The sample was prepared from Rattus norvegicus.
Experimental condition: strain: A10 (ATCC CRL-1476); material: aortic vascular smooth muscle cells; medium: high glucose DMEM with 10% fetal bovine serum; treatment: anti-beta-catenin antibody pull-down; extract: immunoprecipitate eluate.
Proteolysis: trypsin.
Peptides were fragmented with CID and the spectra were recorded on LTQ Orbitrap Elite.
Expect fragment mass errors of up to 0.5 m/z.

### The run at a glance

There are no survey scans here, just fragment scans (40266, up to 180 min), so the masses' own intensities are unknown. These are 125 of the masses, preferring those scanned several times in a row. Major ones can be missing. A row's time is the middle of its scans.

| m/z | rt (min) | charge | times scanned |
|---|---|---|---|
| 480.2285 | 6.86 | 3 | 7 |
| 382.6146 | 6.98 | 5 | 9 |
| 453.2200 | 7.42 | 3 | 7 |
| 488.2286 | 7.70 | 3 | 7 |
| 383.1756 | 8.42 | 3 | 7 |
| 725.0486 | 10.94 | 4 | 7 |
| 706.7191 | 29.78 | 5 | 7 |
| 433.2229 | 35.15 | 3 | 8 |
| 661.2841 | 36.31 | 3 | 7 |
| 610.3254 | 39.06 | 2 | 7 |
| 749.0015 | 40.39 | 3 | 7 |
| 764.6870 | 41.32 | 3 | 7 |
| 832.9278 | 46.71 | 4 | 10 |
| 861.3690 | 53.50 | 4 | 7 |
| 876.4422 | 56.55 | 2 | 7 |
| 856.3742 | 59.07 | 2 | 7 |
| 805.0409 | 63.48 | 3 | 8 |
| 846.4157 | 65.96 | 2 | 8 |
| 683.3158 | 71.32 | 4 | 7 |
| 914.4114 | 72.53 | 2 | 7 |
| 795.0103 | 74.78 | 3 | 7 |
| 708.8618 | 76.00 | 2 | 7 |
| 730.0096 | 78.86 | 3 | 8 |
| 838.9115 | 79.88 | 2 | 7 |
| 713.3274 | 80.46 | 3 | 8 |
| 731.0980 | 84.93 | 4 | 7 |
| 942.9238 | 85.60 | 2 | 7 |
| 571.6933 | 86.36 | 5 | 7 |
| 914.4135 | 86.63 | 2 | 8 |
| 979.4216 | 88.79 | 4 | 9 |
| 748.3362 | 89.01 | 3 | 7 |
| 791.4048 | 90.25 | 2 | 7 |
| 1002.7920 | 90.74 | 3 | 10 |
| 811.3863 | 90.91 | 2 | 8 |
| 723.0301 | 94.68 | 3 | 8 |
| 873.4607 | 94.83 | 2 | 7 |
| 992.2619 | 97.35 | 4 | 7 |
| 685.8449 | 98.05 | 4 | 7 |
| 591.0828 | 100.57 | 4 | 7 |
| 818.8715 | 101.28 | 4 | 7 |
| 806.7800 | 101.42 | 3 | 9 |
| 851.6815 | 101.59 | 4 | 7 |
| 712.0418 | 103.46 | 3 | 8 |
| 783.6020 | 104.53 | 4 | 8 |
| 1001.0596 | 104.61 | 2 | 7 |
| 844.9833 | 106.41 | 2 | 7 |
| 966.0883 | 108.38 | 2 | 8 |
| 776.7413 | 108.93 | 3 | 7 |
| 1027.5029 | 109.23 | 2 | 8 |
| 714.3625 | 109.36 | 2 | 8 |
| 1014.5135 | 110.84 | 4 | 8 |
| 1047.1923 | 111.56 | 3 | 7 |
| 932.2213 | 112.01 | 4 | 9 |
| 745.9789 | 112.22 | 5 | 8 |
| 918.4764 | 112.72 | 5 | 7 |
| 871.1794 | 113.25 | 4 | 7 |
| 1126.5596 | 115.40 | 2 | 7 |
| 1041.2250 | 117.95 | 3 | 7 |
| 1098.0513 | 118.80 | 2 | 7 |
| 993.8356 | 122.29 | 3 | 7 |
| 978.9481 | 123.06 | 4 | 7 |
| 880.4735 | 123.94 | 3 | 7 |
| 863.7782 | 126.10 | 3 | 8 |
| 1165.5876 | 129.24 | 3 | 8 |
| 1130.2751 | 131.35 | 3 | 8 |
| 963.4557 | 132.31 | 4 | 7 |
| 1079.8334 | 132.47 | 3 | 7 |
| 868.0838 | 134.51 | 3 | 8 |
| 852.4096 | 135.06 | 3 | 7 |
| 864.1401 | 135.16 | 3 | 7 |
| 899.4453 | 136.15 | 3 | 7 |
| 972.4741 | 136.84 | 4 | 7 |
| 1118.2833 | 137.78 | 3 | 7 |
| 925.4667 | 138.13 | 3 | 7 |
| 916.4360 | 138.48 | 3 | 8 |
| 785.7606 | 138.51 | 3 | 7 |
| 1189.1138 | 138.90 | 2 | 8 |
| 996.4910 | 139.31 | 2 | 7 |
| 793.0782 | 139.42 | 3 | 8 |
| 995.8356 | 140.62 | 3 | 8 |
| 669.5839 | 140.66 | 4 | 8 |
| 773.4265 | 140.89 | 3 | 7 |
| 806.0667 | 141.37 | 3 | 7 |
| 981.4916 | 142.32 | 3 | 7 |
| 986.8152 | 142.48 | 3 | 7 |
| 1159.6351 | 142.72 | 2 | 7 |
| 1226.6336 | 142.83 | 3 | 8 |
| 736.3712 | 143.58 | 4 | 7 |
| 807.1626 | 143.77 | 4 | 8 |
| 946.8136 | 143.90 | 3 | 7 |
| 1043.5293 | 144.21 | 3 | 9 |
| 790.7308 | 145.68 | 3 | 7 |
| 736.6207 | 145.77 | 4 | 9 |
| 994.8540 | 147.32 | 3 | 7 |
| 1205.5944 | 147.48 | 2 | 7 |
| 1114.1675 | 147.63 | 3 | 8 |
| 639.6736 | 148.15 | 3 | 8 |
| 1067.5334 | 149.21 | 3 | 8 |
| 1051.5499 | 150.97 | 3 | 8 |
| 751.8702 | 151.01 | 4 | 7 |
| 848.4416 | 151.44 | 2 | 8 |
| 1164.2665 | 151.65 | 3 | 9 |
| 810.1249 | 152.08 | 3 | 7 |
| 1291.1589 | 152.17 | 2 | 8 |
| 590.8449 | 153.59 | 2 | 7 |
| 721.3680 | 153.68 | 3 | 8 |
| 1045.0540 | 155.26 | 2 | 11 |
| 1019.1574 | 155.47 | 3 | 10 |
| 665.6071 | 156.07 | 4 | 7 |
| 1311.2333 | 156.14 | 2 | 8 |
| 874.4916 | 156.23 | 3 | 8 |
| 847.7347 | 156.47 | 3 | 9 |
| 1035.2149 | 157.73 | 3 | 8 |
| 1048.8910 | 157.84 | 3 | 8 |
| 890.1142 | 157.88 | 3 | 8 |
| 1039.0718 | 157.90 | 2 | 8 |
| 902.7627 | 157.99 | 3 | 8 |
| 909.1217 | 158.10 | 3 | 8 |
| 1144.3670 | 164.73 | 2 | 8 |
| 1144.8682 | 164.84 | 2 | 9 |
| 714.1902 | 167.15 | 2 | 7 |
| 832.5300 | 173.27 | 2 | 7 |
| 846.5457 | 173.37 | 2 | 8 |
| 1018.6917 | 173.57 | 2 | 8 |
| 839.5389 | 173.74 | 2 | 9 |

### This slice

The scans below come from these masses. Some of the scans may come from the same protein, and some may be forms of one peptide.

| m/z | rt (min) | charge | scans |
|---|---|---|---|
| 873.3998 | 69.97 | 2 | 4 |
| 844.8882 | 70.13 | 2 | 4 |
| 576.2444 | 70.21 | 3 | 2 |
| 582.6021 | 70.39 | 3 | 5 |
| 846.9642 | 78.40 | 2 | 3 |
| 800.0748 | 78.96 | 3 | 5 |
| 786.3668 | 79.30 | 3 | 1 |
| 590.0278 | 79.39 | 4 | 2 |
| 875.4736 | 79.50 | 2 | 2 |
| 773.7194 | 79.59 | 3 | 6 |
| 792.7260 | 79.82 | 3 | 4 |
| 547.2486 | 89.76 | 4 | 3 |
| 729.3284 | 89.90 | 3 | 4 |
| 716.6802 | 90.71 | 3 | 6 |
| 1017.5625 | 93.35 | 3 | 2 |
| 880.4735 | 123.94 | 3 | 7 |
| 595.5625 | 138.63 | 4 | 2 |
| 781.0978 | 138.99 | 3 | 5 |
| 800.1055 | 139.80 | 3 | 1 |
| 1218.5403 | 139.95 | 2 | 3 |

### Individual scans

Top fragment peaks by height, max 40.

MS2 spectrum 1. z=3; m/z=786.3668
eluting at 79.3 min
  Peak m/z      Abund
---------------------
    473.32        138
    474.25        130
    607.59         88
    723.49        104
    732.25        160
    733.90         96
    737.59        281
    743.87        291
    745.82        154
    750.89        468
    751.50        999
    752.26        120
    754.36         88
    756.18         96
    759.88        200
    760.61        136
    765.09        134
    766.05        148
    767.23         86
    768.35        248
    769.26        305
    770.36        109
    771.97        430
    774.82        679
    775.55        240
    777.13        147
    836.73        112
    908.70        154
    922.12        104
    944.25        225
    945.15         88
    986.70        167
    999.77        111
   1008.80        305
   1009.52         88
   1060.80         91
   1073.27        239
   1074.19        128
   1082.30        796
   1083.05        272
Identified fragments:
| m/z | ion |
|---|---|
| 473.32 | y(4) |
| 737.59 | b(13)++ |
| 756.18 | y(13)++ |
| 768.35 | y(7)-NH3 |
| 836.73 | b(15)++ |
| 908.70 | y(16)++ |
| 944.25 | y(17)++ |
| 1008.80 | y(18)++ |
| 1082.30 | y(19)++ |
Peptide call: GHFEAFGTLTDC[Carbamidomethyl]VVVVNPQTK with a calcium ion in place of two protons (+37.947 Da) (unlocalised)
Probability: 35%
Other candidates: other (prob. 65%)

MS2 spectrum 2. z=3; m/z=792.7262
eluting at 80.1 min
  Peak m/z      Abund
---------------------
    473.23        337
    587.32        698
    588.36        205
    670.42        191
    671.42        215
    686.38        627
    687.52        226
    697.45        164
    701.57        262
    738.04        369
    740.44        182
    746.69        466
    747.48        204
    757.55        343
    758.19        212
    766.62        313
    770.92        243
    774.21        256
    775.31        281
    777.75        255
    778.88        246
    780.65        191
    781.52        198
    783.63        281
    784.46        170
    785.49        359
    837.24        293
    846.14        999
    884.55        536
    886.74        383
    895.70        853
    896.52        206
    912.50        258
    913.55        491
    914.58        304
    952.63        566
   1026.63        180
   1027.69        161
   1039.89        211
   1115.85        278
Identified fragments:
| m/z | ion |
|---|---|
| 473.23 | y(4) |
| 587.32 | y(5) |
| 588.36 | y(5) iso1 |
| 671.42 | y(12)-H2O++ |
| 686.38 | y(6) |
| 687.52 | y(6) iso1 |
| 697.45 | b(12)++ |
| 738.04 | b(13)-H2O++ |
| 746.69 | b(13)++ |
| 785.49 | y(7) |
| 846.14 | b(15)++ |
| 884.55 | y(8) |
| 895.70 | b(16)++ |
| 952.63 | b(17)++ |
| 1115.85 | b(20)++ |
Peptide call: [Carbamidomethyl]-GHFEAFGTLTDC[Carbamidomethyl]VVVVNPQTK
Probability: 30%
Other candidates: GH[Carbamidomethyl]FEAFGTLTDC[Carbamidomethyl]VVVVNPQTK (prob. 5%); other (prob. 65%)
These differ only in where the modification sits.

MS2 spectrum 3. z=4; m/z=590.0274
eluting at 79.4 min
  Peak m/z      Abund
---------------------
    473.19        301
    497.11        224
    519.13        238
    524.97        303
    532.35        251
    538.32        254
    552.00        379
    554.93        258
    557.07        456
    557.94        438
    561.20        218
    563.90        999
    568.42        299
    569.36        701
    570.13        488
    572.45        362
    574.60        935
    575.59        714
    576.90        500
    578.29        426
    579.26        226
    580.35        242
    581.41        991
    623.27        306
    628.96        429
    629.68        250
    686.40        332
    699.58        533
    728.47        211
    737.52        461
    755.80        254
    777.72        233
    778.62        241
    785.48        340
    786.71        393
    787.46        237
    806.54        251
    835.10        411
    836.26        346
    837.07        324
Identified fragments:
| m/z | ion |
|---|---|
| 473.19 | y(4) |
| 572.45 | y(10)++ |
| 686.40 | y(6) |
| 699.58 | y(12)++ |
| 728.47 | b(13)-H2O++ or b(7)-H2O |
| 737.52 | b(13)++ |
| 755.80 | y(13)++ |
| 785.48 | y(7) |
| 786.71 | b(14)++ |
| 806.54 | y(14)++ |
| 835.10 | y(15)++ |
Peptide call: GHFEAFGTLTDC[Carbamidomethyl]VVVVNPQTK, carrying a calcium ion in place of two protons (+37.947 Da) at an undetermined site
Probability: 40%
Other candidates: other (prob. 60%)

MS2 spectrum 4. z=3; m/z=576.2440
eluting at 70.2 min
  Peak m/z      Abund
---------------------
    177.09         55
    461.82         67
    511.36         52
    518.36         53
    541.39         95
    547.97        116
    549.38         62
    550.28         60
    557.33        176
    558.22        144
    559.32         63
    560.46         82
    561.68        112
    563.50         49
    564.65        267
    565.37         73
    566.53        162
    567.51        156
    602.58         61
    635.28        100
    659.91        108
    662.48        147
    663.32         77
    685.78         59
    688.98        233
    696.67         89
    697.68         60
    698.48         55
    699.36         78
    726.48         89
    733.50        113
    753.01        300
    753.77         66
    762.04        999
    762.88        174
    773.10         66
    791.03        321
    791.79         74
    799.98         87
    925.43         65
Identified fragments:
| m/z | ion |
|---|---|
| 177.09 | a(2) |
| 557.33 | y(5) |
| 659.91 | y(11)++ |
| 662.48 | b(11)++ |
| 688.98 | b(12)-H2O++ |
| 733.50 | y(12)++ or b(13)++ |
| 753.01 | y(13)-H2O++ |
| 762.04 | y(13)++ |
| 791.03 | b(14)++ |
Peptide call: GFGFVYFQSHDAADK with a calcium ion in place of two protons (+37.947 Da); the site is not settled
Probability: 90%

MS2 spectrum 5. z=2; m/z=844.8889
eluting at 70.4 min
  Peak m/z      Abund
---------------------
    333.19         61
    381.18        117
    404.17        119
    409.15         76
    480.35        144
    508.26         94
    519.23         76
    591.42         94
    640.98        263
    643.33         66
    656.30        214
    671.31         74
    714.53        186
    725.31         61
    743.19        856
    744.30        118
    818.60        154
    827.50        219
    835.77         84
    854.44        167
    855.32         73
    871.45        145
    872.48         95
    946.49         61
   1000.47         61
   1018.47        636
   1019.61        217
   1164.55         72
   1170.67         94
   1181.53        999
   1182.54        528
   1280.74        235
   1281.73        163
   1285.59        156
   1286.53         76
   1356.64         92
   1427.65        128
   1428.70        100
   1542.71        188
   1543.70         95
Identified fragments:
| m/z | ion |
|---|---|
| 333.19 | y(3) |
| 381.18 | a(4) |
| 404.17 | y(4) |
| 409.15 | b(4) |
| 480.35 | a(5) |
| 508.26 | b(5) |
| 519.23 | y(5) |
| 591.42 | y(10)++ |
| 640.98 | y(11)++ |
| 643.33 | a(6) |
| 656.30 | y(6) |
| 671.31 | b(6) |
| 714.53 | y(12)++ or b(13)++ |
| 725.31 | y(7)-H2O |
| 743.19 | y(7) or y(13)++ |
| 835.77 | precursor-H2O++ |
| 854.44 | y(8)-NH3 |
| 855.32 | y(8)-NH3 iso1 |
| 871.45 | y(8) |
| 872.48 | y(8) iso1 |
| 946.49 | b(8) |
| 1000.47 | y(9)-H2O |
| 1018.47 | y(9) |
| 1019.61 | y(9) iso1 |
| 1164.55 | y(10)-NH3 |
| 1170.67 | b(10) |
| 1181.53 | y(10) |
| 1182.54 | y(10) iso1 |
| 1280.74 | y(11) |
| 1281.73 | y(11) iso1 |
| 1285.59 | b(11) |
| 1286.53 | b(11) iso1 |
| 1356.64 | b(12) |
| 1427.65 | y(12) or b(13) |
| 1542.71 | b(14) |
| 1543.70 | b(14) iso1 |
Peptide call: GFGFVYFQSHDAADK
Probability: 99%

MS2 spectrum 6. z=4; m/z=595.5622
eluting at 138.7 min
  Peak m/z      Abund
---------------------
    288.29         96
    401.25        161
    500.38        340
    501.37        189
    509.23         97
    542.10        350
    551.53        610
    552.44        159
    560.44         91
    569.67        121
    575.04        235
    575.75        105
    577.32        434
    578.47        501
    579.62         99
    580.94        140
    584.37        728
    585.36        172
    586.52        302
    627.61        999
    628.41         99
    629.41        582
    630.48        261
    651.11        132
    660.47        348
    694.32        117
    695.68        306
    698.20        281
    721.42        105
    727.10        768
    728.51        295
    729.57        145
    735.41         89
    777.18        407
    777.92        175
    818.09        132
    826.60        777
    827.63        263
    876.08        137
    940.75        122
Identified fragments:
| m/z | ion |
|---|---|
| 288.29 | y(2) |
| 401.25 | y(3) or a(4) |
| 500.38 | y(4) |
| 509.23 | b(5)-NH3 |
| 629.41 | y(5) |
| 630.48 | y(5) iso1 |
| 695.68 | b(13)++ |
| 727.10 | y(19)+++ |
| 728.51 | y(6) |
| 729.57 | y(6) iso1 |
| 777.18 | b(14)++ |
| 826.60 | b(15)++ |
| 876.08 | b(16)++ |
| 940.75 | b(17)++ |
Peptide call: SNVKPNSGELDPLYVVEVLLR and a calcium ion in place of two protons (+37.947 Da), position not fixed by the fragments
Probability: 40%
Other candidates: other (prob. 60%)

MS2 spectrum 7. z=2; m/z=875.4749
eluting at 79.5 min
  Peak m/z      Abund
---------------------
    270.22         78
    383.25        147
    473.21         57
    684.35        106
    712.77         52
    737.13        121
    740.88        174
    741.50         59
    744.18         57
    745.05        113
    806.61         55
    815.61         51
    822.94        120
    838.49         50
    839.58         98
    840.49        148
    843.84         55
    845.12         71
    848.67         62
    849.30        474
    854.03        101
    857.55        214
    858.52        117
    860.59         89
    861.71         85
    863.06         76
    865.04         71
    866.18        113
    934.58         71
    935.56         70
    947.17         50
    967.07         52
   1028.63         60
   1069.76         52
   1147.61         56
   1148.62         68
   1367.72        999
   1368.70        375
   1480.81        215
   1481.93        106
Identified fragments:
| m/z | ion |
|---|---|
| 270.22 | b(2) |
| 383.25 | b(3) |
| 473.21 | y(3) |
| 684.35 | y(11)++ |
| 740.88 | y(12)++ |
| 866.18 | precursor-H2O++ |
| 1147.61 | b(10)-NH3 |
| 1367.72 | y(11) |
| 1368.70 | y(11) iso1 |
| 1480.81 | y(12) |
| 1481.93 | y(12) iso1 |
Peptide call: [Carbamidomethyl]-IVIPNEENVVIYYK
Probability: 35%
Other candidates: other (prob. 65%)

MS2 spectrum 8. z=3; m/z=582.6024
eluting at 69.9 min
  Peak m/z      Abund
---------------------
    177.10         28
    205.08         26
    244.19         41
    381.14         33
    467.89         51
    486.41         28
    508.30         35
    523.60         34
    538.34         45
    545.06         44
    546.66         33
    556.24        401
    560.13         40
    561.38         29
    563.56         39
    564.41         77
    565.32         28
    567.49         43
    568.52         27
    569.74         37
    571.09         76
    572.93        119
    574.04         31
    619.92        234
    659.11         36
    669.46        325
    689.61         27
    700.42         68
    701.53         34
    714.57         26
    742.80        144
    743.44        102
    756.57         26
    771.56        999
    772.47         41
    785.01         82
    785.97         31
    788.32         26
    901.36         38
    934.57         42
Identified fragments:
| m/z | ion |
|---|---|
| 177.10 | a(2) |
| 205.08 | b(2) |
| 508.30 | b(5) |
| 538.34 | y(9)++ |
| 619.92 | y(10)++ |
| 669.46 | y(11)++ |
| 742.80 | y(12)++ or b(13)++ |
| 771.56 | y(13)++ |
Peptide call: GFGFVYFQSH[Carbamidomethyl]DAADK
Probability: 25%
Other candidates: GFGFVYFQSHDAAD[Carbamidomethyl]K (prob. 5%); GFGFVYFQSHD[Carbamidomethyl]AADK (prob. 5%); other (prob. 65%)
These differ only in where the modification sits.

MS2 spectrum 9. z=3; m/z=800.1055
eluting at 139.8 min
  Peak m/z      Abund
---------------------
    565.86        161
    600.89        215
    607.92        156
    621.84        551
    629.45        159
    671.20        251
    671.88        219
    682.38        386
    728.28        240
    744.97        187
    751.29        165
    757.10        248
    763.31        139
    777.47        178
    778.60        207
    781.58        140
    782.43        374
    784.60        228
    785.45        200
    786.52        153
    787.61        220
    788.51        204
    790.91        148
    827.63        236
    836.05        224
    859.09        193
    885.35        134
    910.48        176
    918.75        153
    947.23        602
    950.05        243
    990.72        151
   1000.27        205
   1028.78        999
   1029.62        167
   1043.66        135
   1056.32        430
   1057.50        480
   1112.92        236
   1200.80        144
Identified fragments:
| m/z | ion |
|---|---|
| 600.89 | y(10)++ |
| 629.45 | y(5) |
| 777.47 | b(14)-H2O++ |
| 784.60 | b(7) |
| 827.63 | y(7) |
| 836.05 | b(15)++ |
| 950.05 | b(17)++ |
| 990.72 | y(8) |
| 1056.32 | b(19)++ |
| 1112.92 | b(20)++ |
| 1200.80 | y(10) |
Peptide call: [Carbamidomethyl]-SNVKPNSGELDPLYVVEVLLR
Probability: 35%
Other candidates: other (prob. 65%)

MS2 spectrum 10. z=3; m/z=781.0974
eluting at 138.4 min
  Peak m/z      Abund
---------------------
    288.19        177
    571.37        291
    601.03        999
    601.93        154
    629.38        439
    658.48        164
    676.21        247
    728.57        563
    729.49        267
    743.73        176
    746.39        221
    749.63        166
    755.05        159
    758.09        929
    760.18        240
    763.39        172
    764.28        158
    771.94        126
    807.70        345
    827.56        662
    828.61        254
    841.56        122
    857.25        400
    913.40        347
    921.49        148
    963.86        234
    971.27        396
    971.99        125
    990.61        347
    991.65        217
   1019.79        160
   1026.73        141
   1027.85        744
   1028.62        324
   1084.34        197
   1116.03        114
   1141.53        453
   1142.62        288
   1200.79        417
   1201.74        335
Identified fragments:
| m/z | ion |
|---|---|
| 288.19 | y(2) |
| 571.37 | b(11)++ |
| 601.03 | y(10)++ |
| 629.38 | y(5) |
| 658.48 | y(11)++ |
| 676.21 | b(13)++ |
| 728.57 | y(6) |
| 729.49 | y(6) iso1 |
| 758.09 | b(14)++ |
| 807.70 | b(15)++ |
| 827.56 | y(7) |
| 828.61 | y(7) iso1 |
| 857.25 | b(16)++ |
| 913.40 | b(9) |
| 921.49 | b(17)++ |
| 971.27 | b(18)++ |
| 990.61 | y(8) |
| 991.65 | y(8) iso1 |
| 1027.85 | b(19)++ |
| 1084.34 | b(20)++ |
| 1141.53 | b(11) |
| 1142.62 | b(11) iso1 |
| 1200.79 | y(10) |
| 1201.74 | y(10) iso1 |
Peptide call: SNVKPNSGELDPLYVVEVLLR
Probability: 99%

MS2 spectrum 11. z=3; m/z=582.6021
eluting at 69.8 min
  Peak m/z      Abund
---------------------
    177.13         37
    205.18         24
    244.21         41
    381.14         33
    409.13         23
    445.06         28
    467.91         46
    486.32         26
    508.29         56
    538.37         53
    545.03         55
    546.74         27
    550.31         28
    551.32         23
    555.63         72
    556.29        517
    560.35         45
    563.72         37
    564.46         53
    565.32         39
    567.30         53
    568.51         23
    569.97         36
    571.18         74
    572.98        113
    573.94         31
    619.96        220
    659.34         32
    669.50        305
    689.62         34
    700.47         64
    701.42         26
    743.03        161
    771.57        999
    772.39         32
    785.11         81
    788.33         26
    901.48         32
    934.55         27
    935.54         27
Identified fragments:
| m/z | ion |
|---|---|
| 177.13 | a(2) |
| 205.18 | b(2) |
| 409.13 | b(4) |
| 508.29 | b(5) |
| 538.37 | y(9)++ |
| 619.96 | y(10)++ |
| 669.50 | y(11)++ |
| 743.03 | y(12)++ or b(13)++ |
| 771.57 | y(13)++ |
Peptide call: GFGFVYFQSH[Carbamidomethyl]DAADK
Probability: 25%
Other candidates: GFGFVYFQSHD[Carbamidomethyl]AADK (prob. 5%); other (prob. 70%)
These differ only in where the modification sits.

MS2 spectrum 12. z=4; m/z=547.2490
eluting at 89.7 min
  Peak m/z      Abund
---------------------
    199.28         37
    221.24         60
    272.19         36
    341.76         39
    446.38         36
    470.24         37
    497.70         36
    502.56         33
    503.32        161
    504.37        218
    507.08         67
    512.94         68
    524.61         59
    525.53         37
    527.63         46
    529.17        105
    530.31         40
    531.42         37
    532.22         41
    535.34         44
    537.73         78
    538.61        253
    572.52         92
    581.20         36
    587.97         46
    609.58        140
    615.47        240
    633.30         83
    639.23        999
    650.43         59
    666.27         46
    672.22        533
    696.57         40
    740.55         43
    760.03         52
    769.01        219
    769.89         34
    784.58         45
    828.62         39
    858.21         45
Identified fragments:
| m/z | ion |
|---|---|
| 272.19 | b(3) |
| 446.38 | y(4) |
| 503.32 | y(5) |
| 529.17 | b(6) |
| 530.31 | b(6) iso1 |
| 572.52 | y(15)+++ |
| 587.97 | b(11)++ |
| 615.47 | y(16)+++ |
| 633.30 | y(6)-NH3 or y(17)-H2O+++ |
| 639.23 | y(17)+++ |
| 650.43 | y(6) |
| 672.22 | y(18)+++ |
| 769.01 | b(14)++ |
| 858.21 | y(15)++ |
Peptide call: GDVAEGDLIEHFSQFGAVEK and a calcium ion in place of two protons (+37.947 Da), position not fixed by the fragments
Probability: 90%

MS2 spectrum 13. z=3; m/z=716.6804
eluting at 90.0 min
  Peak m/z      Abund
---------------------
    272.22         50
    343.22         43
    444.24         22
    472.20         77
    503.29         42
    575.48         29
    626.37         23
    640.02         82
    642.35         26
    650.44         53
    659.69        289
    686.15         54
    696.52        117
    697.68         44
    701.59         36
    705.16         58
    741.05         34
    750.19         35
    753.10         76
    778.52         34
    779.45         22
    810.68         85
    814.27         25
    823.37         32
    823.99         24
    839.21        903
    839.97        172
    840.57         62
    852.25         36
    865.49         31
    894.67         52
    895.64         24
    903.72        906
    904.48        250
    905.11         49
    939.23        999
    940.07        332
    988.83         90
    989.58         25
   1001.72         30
Compared with scan 12, the neutral mass is about 37.95 Da lighter. The peaks in common include that scan's b(3), y(5) and y(6). Moved by the same mass, divided by the ion's charge: that scan's y(15)++ to 839.21, y(18)+++ to 659.69.
Identified fragments:
| m/z | ion |
|---|---|
| 272.22 | b(3) |
| 343.22 | b(4) |
| 444.24 | a(5) |
| 472.20 | b(5) |
| 503.29 | y(5) |
| 575.48 | y(10)++ |
| 640.02 | y(11)++ |
| 642.35 | b(12)++ |
| 650.44 | y(6) |
| 659.69 | y(18)+++ |
| 696.52 | y(12)++ |
| 753.10 | y(13)++ |
| 778.52 | y(7) |
| 779.45 | y(7) iso1 |
| 810.68 | y(14)++ |
| 823.37 | b(15)++ |
| 839.21 | y(15)++ |
| 865.49 | y(8) |
| 903.72 | y(16)++ |
| 939.23 | y(17)++ |
| 988.83 | y(18)++ |
| 1001.72 | b(19)++ |
Peptide call: GDVAEGDLIEHFSQFGAVEK
Probability: 99%

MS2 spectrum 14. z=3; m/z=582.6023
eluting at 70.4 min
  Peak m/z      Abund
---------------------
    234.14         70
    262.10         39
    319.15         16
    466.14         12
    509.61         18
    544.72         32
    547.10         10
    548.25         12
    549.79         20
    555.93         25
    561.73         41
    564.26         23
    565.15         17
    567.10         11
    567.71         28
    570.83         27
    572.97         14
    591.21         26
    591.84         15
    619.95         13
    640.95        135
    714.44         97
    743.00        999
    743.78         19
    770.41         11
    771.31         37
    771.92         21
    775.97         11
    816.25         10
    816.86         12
Identified fragments:
| m/z | ion |
|---|---|
| 234.14 | a(2) |
| 544.72 | y(14)+++ |
| 591.21 | y(10)++ |
| 640.95 | y(11)++ |
| 714.44 | y(12)++ |
| 743.00 | y(13)++ or b(13)++ |
Peptide call: [Carbamidomethyl]-GFGFVYFQSHDAADK
Probability: 70%
Other candidates: other (prob. 30%)

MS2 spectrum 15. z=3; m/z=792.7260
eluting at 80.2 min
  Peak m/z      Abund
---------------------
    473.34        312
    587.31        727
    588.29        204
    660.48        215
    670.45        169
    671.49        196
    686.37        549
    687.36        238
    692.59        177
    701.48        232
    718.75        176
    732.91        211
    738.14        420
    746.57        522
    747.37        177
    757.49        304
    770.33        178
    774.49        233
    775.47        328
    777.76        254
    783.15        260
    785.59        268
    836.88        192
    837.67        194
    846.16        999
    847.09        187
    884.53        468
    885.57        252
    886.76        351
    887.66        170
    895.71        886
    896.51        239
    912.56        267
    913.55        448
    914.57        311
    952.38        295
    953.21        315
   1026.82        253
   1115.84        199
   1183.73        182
Identified fragments:
| m/z | ion |
|---|---|
| 473.34 | y(4) |
| 587.31 | y(5) |
| 588.29 | y(5) iso1 |
| 671.49 | y(12)-H2O++ |
| 686.37 | y(6) |
| 687.36 | y(6) iso1 |
| 785.59 | y(7) |
| 846.16 | b(15)++ |
| 884.53 | y(8) |
| 885.57 | y(8) iso1 |
| 895.71 | b(16)++ |
| 952.38 | b(17)++ |
| 1115.84 | b(20)++ |
Peptide call: [Carbamidomethyl]-GHFEAFGTLTDC[Carbamidomethyl]VVVVNPQTK
Probability: 30%
Other candidates: other (prob. 70%)

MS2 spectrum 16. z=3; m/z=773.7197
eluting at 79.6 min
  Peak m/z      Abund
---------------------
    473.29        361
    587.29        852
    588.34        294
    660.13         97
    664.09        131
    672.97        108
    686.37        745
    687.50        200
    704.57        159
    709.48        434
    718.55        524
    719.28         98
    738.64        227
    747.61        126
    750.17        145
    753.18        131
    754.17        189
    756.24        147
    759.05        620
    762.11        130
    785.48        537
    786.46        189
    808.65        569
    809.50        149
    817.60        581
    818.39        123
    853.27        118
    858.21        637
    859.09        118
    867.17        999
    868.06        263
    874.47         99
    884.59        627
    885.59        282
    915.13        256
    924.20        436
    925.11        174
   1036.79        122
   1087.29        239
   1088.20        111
Identified fragments:
| m/z | ion |
|---|---|
| 473.29 | y(4) |
| 587.29 | y(5) |
| 588.34 | y(5) iso1 |
| 686.37 | y(6) |
| 687.50 | y(6) iso1 |
| 709.48 | b(13)-H2O++ |
| 718.55 | b(13)++ |
| 759.05 | b(14)-H2O++ |
| 785.48 | y(7) |
| 786.46 | y(7) iso1 |
| 817.60 | b(15)++ |
| 867.17 | b(16)++ |
| 884.59 | y(8) |
| 885.59 | y(8) iso1 |
| 915.13 | b(17)-H2O++ |
| 924.20 | b(17)++ |
| 1036.79 | b(19)++ |
| 1087.29 | b(20)++ |
Peptide call: GHFEAFGTLTDC[Carbamidomethyl]VVVVNPQTK
Probability: 90%

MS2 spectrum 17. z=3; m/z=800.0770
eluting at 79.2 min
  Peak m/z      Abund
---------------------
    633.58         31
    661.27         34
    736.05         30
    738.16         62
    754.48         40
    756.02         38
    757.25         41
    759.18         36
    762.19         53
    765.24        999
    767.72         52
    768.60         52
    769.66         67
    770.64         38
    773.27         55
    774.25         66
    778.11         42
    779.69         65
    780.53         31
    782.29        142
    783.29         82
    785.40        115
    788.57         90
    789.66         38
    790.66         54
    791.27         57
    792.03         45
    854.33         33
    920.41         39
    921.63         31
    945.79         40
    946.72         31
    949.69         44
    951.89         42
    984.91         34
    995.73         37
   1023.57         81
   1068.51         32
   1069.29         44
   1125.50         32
Identified fragments: none made
Peptide call: unknown

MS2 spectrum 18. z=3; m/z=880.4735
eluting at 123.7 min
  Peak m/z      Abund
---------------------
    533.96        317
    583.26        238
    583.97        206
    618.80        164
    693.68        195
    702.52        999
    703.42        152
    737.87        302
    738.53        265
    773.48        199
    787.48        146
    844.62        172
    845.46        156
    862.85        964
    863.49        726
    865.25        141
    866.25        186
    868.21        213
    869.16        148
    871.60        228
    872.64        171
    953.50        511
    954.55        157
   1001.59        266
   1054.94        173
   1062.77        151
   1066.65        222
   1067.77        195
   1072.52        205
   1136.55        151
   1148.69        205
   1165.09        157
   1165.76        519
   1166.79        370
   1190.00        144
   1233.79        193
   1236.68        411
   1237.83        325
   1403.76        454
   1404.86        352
Identified fragments:
| m/z | ion |
|---|---|
| 533.96 | b(9)++ |
| 618.80 | b(11)++ |
| 702.52 | y(12)++ |
| 737.87 | y(13)++ |
| 773.48 | y(6) |
| 787.48 | y(14)++ |
| 953.50 | b(8) |
| 954.55 | b(8) iso1 |
| 1001.59 | y(8) |
| 1054.94 | b(19)++ |
| 1062.77 | y(19)-H2O++ |
| 1066.65 | b(9) |
| 1148.69 | y(9) |
| 1165.76 | b(10) |
| 1166.79 | b(10) iso1 |
| 1236.68 | b(11) |
| 1237.83 | b(11) iso1 |
| 1403.76 | y(12) |
| 1404.86 | y(12) iso1 |
Peptide call: [Carbamidomethyl]-INNVIDNLIVAPGTFEVQIEEVR
Probability: 30%
Other candidates: INNVID[Carbamidomethyl]NLIVAPGTFEVQIEEVR (prob. 5%); other (prob. 65%)
These differ only in where the modification sits.

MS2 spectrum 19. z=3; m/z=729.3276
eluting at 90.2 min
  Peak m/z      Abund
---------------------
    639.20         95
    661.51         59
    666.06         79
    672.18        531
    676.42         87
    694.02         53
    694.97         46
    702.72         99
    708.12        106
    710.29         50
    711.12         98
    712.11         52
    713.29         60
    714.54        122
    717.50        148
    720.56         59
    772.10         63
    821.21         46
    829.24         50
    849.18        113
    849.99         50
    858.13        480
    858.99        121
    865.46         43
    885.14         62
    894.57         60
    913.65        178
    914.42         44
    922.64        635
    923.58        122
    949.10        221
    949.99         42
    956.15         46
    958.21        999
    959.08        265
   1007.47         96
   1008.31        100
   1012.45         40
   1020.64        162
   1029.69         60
Identified fragments:
| m/z | ion |
|---|---|
| 639.20 | y(17)+++ |
| 661.51 | b(12)++ |
| 672.18 | y(18)+++ |
| 858.13 | y(15)++ |
| 865.46 | y(8) |
| 922.64 | y(16)++ |
| 949.10 | y(17)-H2O++ |
| 956.15 | b(18)++ |
| 958.21 | y(17)++ |
| 1007.47 | y(18)++ |
| 1012.45 | y(9) |
| 1020.64 | b(19)++ |
Peptide call: GDVAEGDLIEHFSQFGAVEK, carrying a calcium ion in place of two protons (+37.947 Da) at an undetermined site
Probability: 40%
Other candidates: other (prob. 60%)

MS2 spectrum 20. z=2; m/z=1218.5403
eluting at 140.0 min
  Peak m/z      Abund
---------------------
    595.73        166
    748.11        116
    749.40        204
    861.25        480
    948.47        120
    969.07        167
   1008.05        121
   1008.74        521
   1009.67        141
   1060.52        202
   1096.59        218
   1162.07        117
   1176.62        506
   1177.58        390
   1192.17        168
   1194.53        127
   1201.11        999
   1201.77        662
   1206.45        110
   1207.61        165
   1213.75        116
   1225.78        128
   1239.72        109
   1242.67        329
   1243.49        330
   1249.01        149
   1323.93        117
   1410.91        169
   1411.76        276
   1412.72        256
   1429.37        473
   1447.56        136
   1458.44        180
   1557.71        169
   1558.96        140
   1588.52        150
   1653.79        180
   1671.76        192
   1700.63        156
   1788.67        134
Identified fragments:
| m/z | ion |
|---|---|
| 748.11 | b(7) |
| 861.25 | b(8) |
| 948.47 | y(10)-H2O |
| 1008.74 | b(9) |
| 1009.67 | b(9) iso1 |
| 1162.07 | y(22)++ |
| 1176.62 | b(11)-H2O |
| 1177.58 | b(11)-H2O iso1 |
| 1194.53 | b(11) |
| 1242.67 | y(12) |
| 1557.71 | y(15)-H2O or a(14) |
| 1671.76 | y(16)-NH3 |
| 1700.63 | b(15) |
Peptide call: [Acetyl]-ADAFGDELFSVFEDDSTTAAGTK
Probability: 90%

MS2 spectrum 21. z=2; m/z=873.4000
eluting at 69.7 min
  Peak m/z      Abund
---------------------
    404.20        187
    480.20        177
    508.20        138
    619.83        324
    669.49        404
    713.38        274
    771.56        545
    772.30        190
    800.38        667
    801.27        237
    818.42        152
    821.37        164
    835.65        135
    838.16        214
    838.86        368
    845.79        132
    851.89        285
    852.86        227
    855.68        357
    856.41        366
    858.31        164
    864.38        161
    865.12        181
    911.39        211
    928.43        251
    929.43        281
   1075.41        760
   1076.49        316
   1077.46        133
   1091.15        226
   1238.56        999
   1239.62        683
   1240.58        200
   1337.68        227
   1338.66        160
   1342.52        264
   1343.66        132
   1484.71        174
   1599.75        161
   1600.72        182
Against scan 5, the neutral mass is about 57.02 Da heavier. Shared peaks include that scan's b(5) and y(4). Moved by the same mass: that scan's b(11) to 1342.52, b(14) to 1599.75, y(6) to 713.38, y(8) to 928.43, y(9) to 1075.41.
Identified fragments:
| m/z | ion |
|---|---|
| 404.20 | y(4) |
| 480.20 | a(5) |
| 508.20 | b(5) |
| 619.83 | y(10)++ |
| 669.49 | y(11)++ |
| 713.38 | y(6) |
| 771.56 | y(13)++ |
| 800.38 | y(7) |
| 801.27 | y(7) iso1 |
| 818.42 | b(7) |
| 864.38 | precursor-H2O++ |
| 911.39 | y(8)-NH3 |
| 928.43 | y(8) |
| 929.43 | b(8)-NH3 |
| 1075.41 | y(9) |
| 1076.49 | y(9) iso1 |
| 1238.56 | y(10) |
| 1239.62 | y(10) iso1 |
| 1337.68 | y(11) |
| 1338.66 | y(11) iso1 |
| 1342.52 | b(11) |
| 1343.66 | b(11) iso1 |
| 1484.71 | y(12) or b(13) |
| 1599.75 | b(14) |
| 1600.72 | b(14) iso1 |
Peptide call: GFGFVYFQSH[Carbamidomethyl]DAADK
Probability: 60%
Other candidates: GFGFVYFQSHD[Carbamidomethyl]AADK (prob. 15%); other (prob. 25%)
These differ only in where the modification sits.

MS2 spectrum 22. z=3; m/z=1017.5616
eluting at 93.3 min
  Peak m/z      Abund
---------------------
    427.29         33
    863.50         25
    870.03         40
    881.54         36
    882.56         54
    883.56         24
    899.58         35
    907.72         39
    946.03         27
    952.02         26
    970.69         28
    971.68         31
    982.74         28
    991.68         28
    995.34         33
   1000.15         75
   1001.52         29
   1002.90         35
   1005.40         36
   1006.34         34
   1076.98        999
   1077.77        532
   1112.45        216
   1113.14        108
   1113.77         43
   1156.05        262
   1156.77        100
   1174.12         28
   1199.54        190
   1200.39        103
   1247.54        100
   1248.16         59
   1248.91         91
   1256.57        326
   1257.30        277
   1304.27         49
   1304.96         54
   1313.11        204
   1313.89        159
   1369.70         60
Identified fragments:
| m/z | ion |
|---|---|
| 427.29 | b(4) |
| 881.54 | b(9)-H2O |
| 882.56 | b(9)-NH3 |
| 883.56 | b(9)-NH3 iso1 |
| 899.58 | b(9) |
| 1076.98 | y(18)++ |
| 1112.45 | y(19)++ |
| 1156.05 | y(20)++ |
| 1199.54 | y(21)++ |
| 1247.54 | y(22)-H2O++ or y(22)-NH3++ |
| 1256.57 | b(12) or y(22)++ |
| 1313.11 | y(23)++ |
| 1369.70 | b(13) |
Peptide call: ISIIINSSAPPYIVQNELKPEQVEQLK
Probability: 90%

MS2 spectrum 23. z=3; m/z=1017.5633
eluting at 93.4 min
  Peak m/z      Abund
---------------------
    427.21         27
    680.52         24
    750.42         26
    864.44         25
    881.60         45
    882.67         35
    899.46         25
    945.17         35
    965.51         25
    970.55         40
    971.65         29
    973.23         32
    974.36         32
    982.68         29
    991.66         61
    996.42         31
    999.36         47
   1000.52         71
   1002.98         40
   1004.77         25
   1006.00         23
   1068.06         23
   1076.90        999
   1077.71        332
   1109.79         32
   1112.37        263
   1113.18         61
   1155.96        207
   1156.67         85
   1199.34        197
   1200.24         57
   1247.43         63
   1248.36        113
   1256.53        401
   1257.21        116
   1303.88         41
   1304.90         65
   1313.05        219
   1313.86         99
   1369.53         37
The same precursor as scan 22 and at about the same time. Recurring here: that scan's b(4), b(9), y(18)++, y(19)++, y(20)++, y(21)++ and y(23)++.
Identified fragments:
| m/z | ion |
|---|---|
| 427.21 | b(4) |
| 899.46 | b(9) |
| 996.42 | b(10) |
| 1076.90 | y(18)++ |
| 1112.37 | y(19)++ |
| 1155.96 | y(20)++ |
| 1199.34 | y(21)++ |
| 1256.53 | b(12) or y(22)++ |
| 1313.05 | y(23)++ |
Peptide call: ISIIINSSAPPYIVQNELKPEQVEQLK
Probability: 90%

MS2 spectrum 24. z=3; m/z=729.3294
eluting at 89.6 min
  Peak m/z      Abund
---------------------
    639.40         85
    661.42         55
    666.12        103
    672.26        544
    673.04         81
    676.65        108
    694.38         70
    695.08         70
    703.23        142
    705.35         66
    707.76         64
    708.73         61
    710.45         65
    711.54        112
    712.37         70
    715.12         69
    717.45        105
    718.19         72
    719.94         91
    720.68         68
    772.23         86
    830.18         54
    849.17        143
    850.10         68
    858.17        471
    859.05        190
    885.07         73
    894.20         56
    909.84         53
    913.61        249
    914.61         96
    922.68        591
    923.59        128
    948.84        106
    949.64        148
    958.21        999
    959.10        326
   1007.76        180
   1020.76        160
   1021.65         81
Identified fragments:
| m/z | ion |
|---|---|
| 661.42 | b(12)++ |
| 672.26 | y(18)+++ |
| 772.23 | y(13)++ |
| 858.17 | y(15)++ |
| 922.68 | y(16)++ |
| 958.21 | y(17)++ |
| 1007.76 | y(18)++ |
| 1020.76 | b(19)++ |
Peptide call: GDVAEGDLIEHFSQFGAVEK + a calcium ion in place of two protons (+37.947 Da) (site open)
Probability: 40%
Other candidates: other (prob. 60%)

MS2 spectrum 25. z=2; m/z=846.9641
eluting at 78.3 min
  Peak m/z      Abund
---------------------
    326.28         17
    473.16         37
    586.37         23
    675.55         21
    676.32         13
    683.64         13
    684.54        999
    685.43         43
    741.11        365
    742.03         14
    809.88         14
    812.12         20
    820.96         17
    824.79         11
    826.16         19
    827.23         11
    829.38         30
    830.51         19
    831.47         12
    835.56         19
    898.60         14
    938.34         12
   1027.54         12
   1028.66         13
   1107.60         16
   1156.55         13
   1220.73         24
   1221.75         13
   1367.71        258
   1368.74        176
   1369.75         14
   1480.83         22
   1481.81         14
Identified fragments:
| m/z | ion |
|---|---|
| 326.28 | b(3) |
| 473.16 | y(3) |
| 586.37 | y(4) |
| 675.55 | y(11)-H2O++ |
| 684.54 | y(11)++ |
| 685.43 | y(5) |
| 741.11 | y(12)++ |
| 1107.60 | b(10) |
| 1220.73 | b(11) |
| 1221.75 | b(11) iso1 |
| 1367.71 | y(11) |
| 1368.74 | y(11) iso1 |
| 1480.83 | y(12) |
| 1481.81 | y(12) iso1 |
Peptide call: IVIPNEENVVIYYK
Probability: 99%

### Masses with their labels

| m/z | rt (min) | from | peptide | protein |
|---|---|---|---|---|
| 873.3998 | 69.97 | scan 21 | GFGFVYFQSH[Carbamidomethyl]DAADK (uncertain) | Hnrnpa0, if the peptide is right |
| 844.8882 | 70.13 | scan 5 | GFGFVYFQSHDAADK | Hnrnpa0 |
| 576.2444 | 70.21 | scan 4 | GFGFVYFQSHDAADK + a calcium ion in place of two protons (+37.947 Da) (site open) | Hnrnpa0 |
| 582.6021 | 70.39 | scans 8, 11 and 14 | [Carbamidomethyl]-GFGFVYFQSHDAADK (uncertain) | Hnrnpa0, if the peptide is right |
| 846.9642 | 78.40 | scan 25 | IVIPNEENVVIYYK | Mtrex |
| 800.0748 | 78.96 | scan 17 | unassigned | - |
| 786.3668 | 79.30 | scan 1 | GHFEAFGTLTDC[Carbamidomethyl]VVVVNPQTK with a calcium ion in place of two protons (+37.947 Da); the site is not settled (only a guess) | Hnrnpa0, if the peptide is right |
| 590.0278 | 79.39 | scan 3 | GHFEAFGTLTDC[Carbamidomethyl]VVVVNPQTK with a calcium ion in place of two protons (+37.947 Da) (unlocalised) (only a guess) | Hnrnpa0, if the peptide is right |
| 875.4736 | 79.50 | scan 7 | [Carbamidomethyl]-IVIPNEENVVIYYK (only a guess) | Mtrex, if the peptide is right |
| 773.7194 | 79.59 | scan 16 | GHFEAFGTLTDC[Carbamidomethyl]VVVVNPQTK | Hnrnpa0 |
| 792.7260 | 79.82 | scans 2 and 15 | [Carbamidomethyl]-GHFEAFGTLTDC[Carbamidomethyl]VVVVNPQTK (only a guess) | Hnrnpa0, if the peptide is right |
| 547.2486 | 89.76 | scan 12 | GDVAEGDLIEHFSQFGAVEK with a calcium ion in place of two protons (+37.947 Da); the site is not settled | Hnrnpa0 |
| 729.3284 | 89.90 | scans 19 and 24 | GDVAEGDLIEHFSQFGAVEK and a calcium ion in place of two protons (+37.947 Da), position not fixed by the fragments (only a guess) | Hnrnpa0, if the peptide is right |
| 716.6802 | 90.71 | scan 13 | GDVAEGDLIEHFSQFGAVEK | Hnrnpa0 |
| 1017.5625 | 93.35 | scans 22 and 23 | ISIIINSSAPPYIVQNELKPEQVEQLK | Nxf1 |
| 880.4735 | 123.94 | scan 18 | [Carbamidomethyl]-INNVIDNLIVAPGTFEVQIEEVR (only a guess) | Ilf2, if the peptide is right |
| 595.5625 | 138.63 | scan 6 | SNVKPNSGELDPLYVVEVLLR, carrying a calcium ion in place of two protons (+37.947 Da) at an undetermined site (only a guess) | Mtrex, if the peptide is right |
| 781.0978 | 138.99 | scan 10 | SNVKPNSGELDPLYVVEVLLR | Mtrex |
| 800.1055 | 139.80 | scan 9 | [Carbamidomethyl]-SNVKPNSGELDPLYVVEVLLR (only a guess) | Mtrex, if the peptide is right |
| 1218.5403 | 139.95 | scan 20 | [Acetyl]-ADAFGDELFSVFEDDSTTAAGTK | Mtrex |

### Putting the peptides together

- Scans 4, 5, 12, 13 and 16: 3 peptides of Heterogeneous nuclear ribonucleoprotein A0 (Hnrnpa0, A0ABK0LU98). These scans cover residues 25-45, 107-126 and 140-154 of its 307 residues. Scans 1, 2, 3, 8, 11, 14, 15, 19, 21 and 24 may belong here too.
- Scans 10, 20 and 25: 3 peptides of Exosome RNA helicase MTR4 (Mtrex, A0A8I5ZXU0). These scans cover residues 2-24, 615-628 and 681-701 of its 1109 residues. Scans 6, 7 and 9 may belong here too.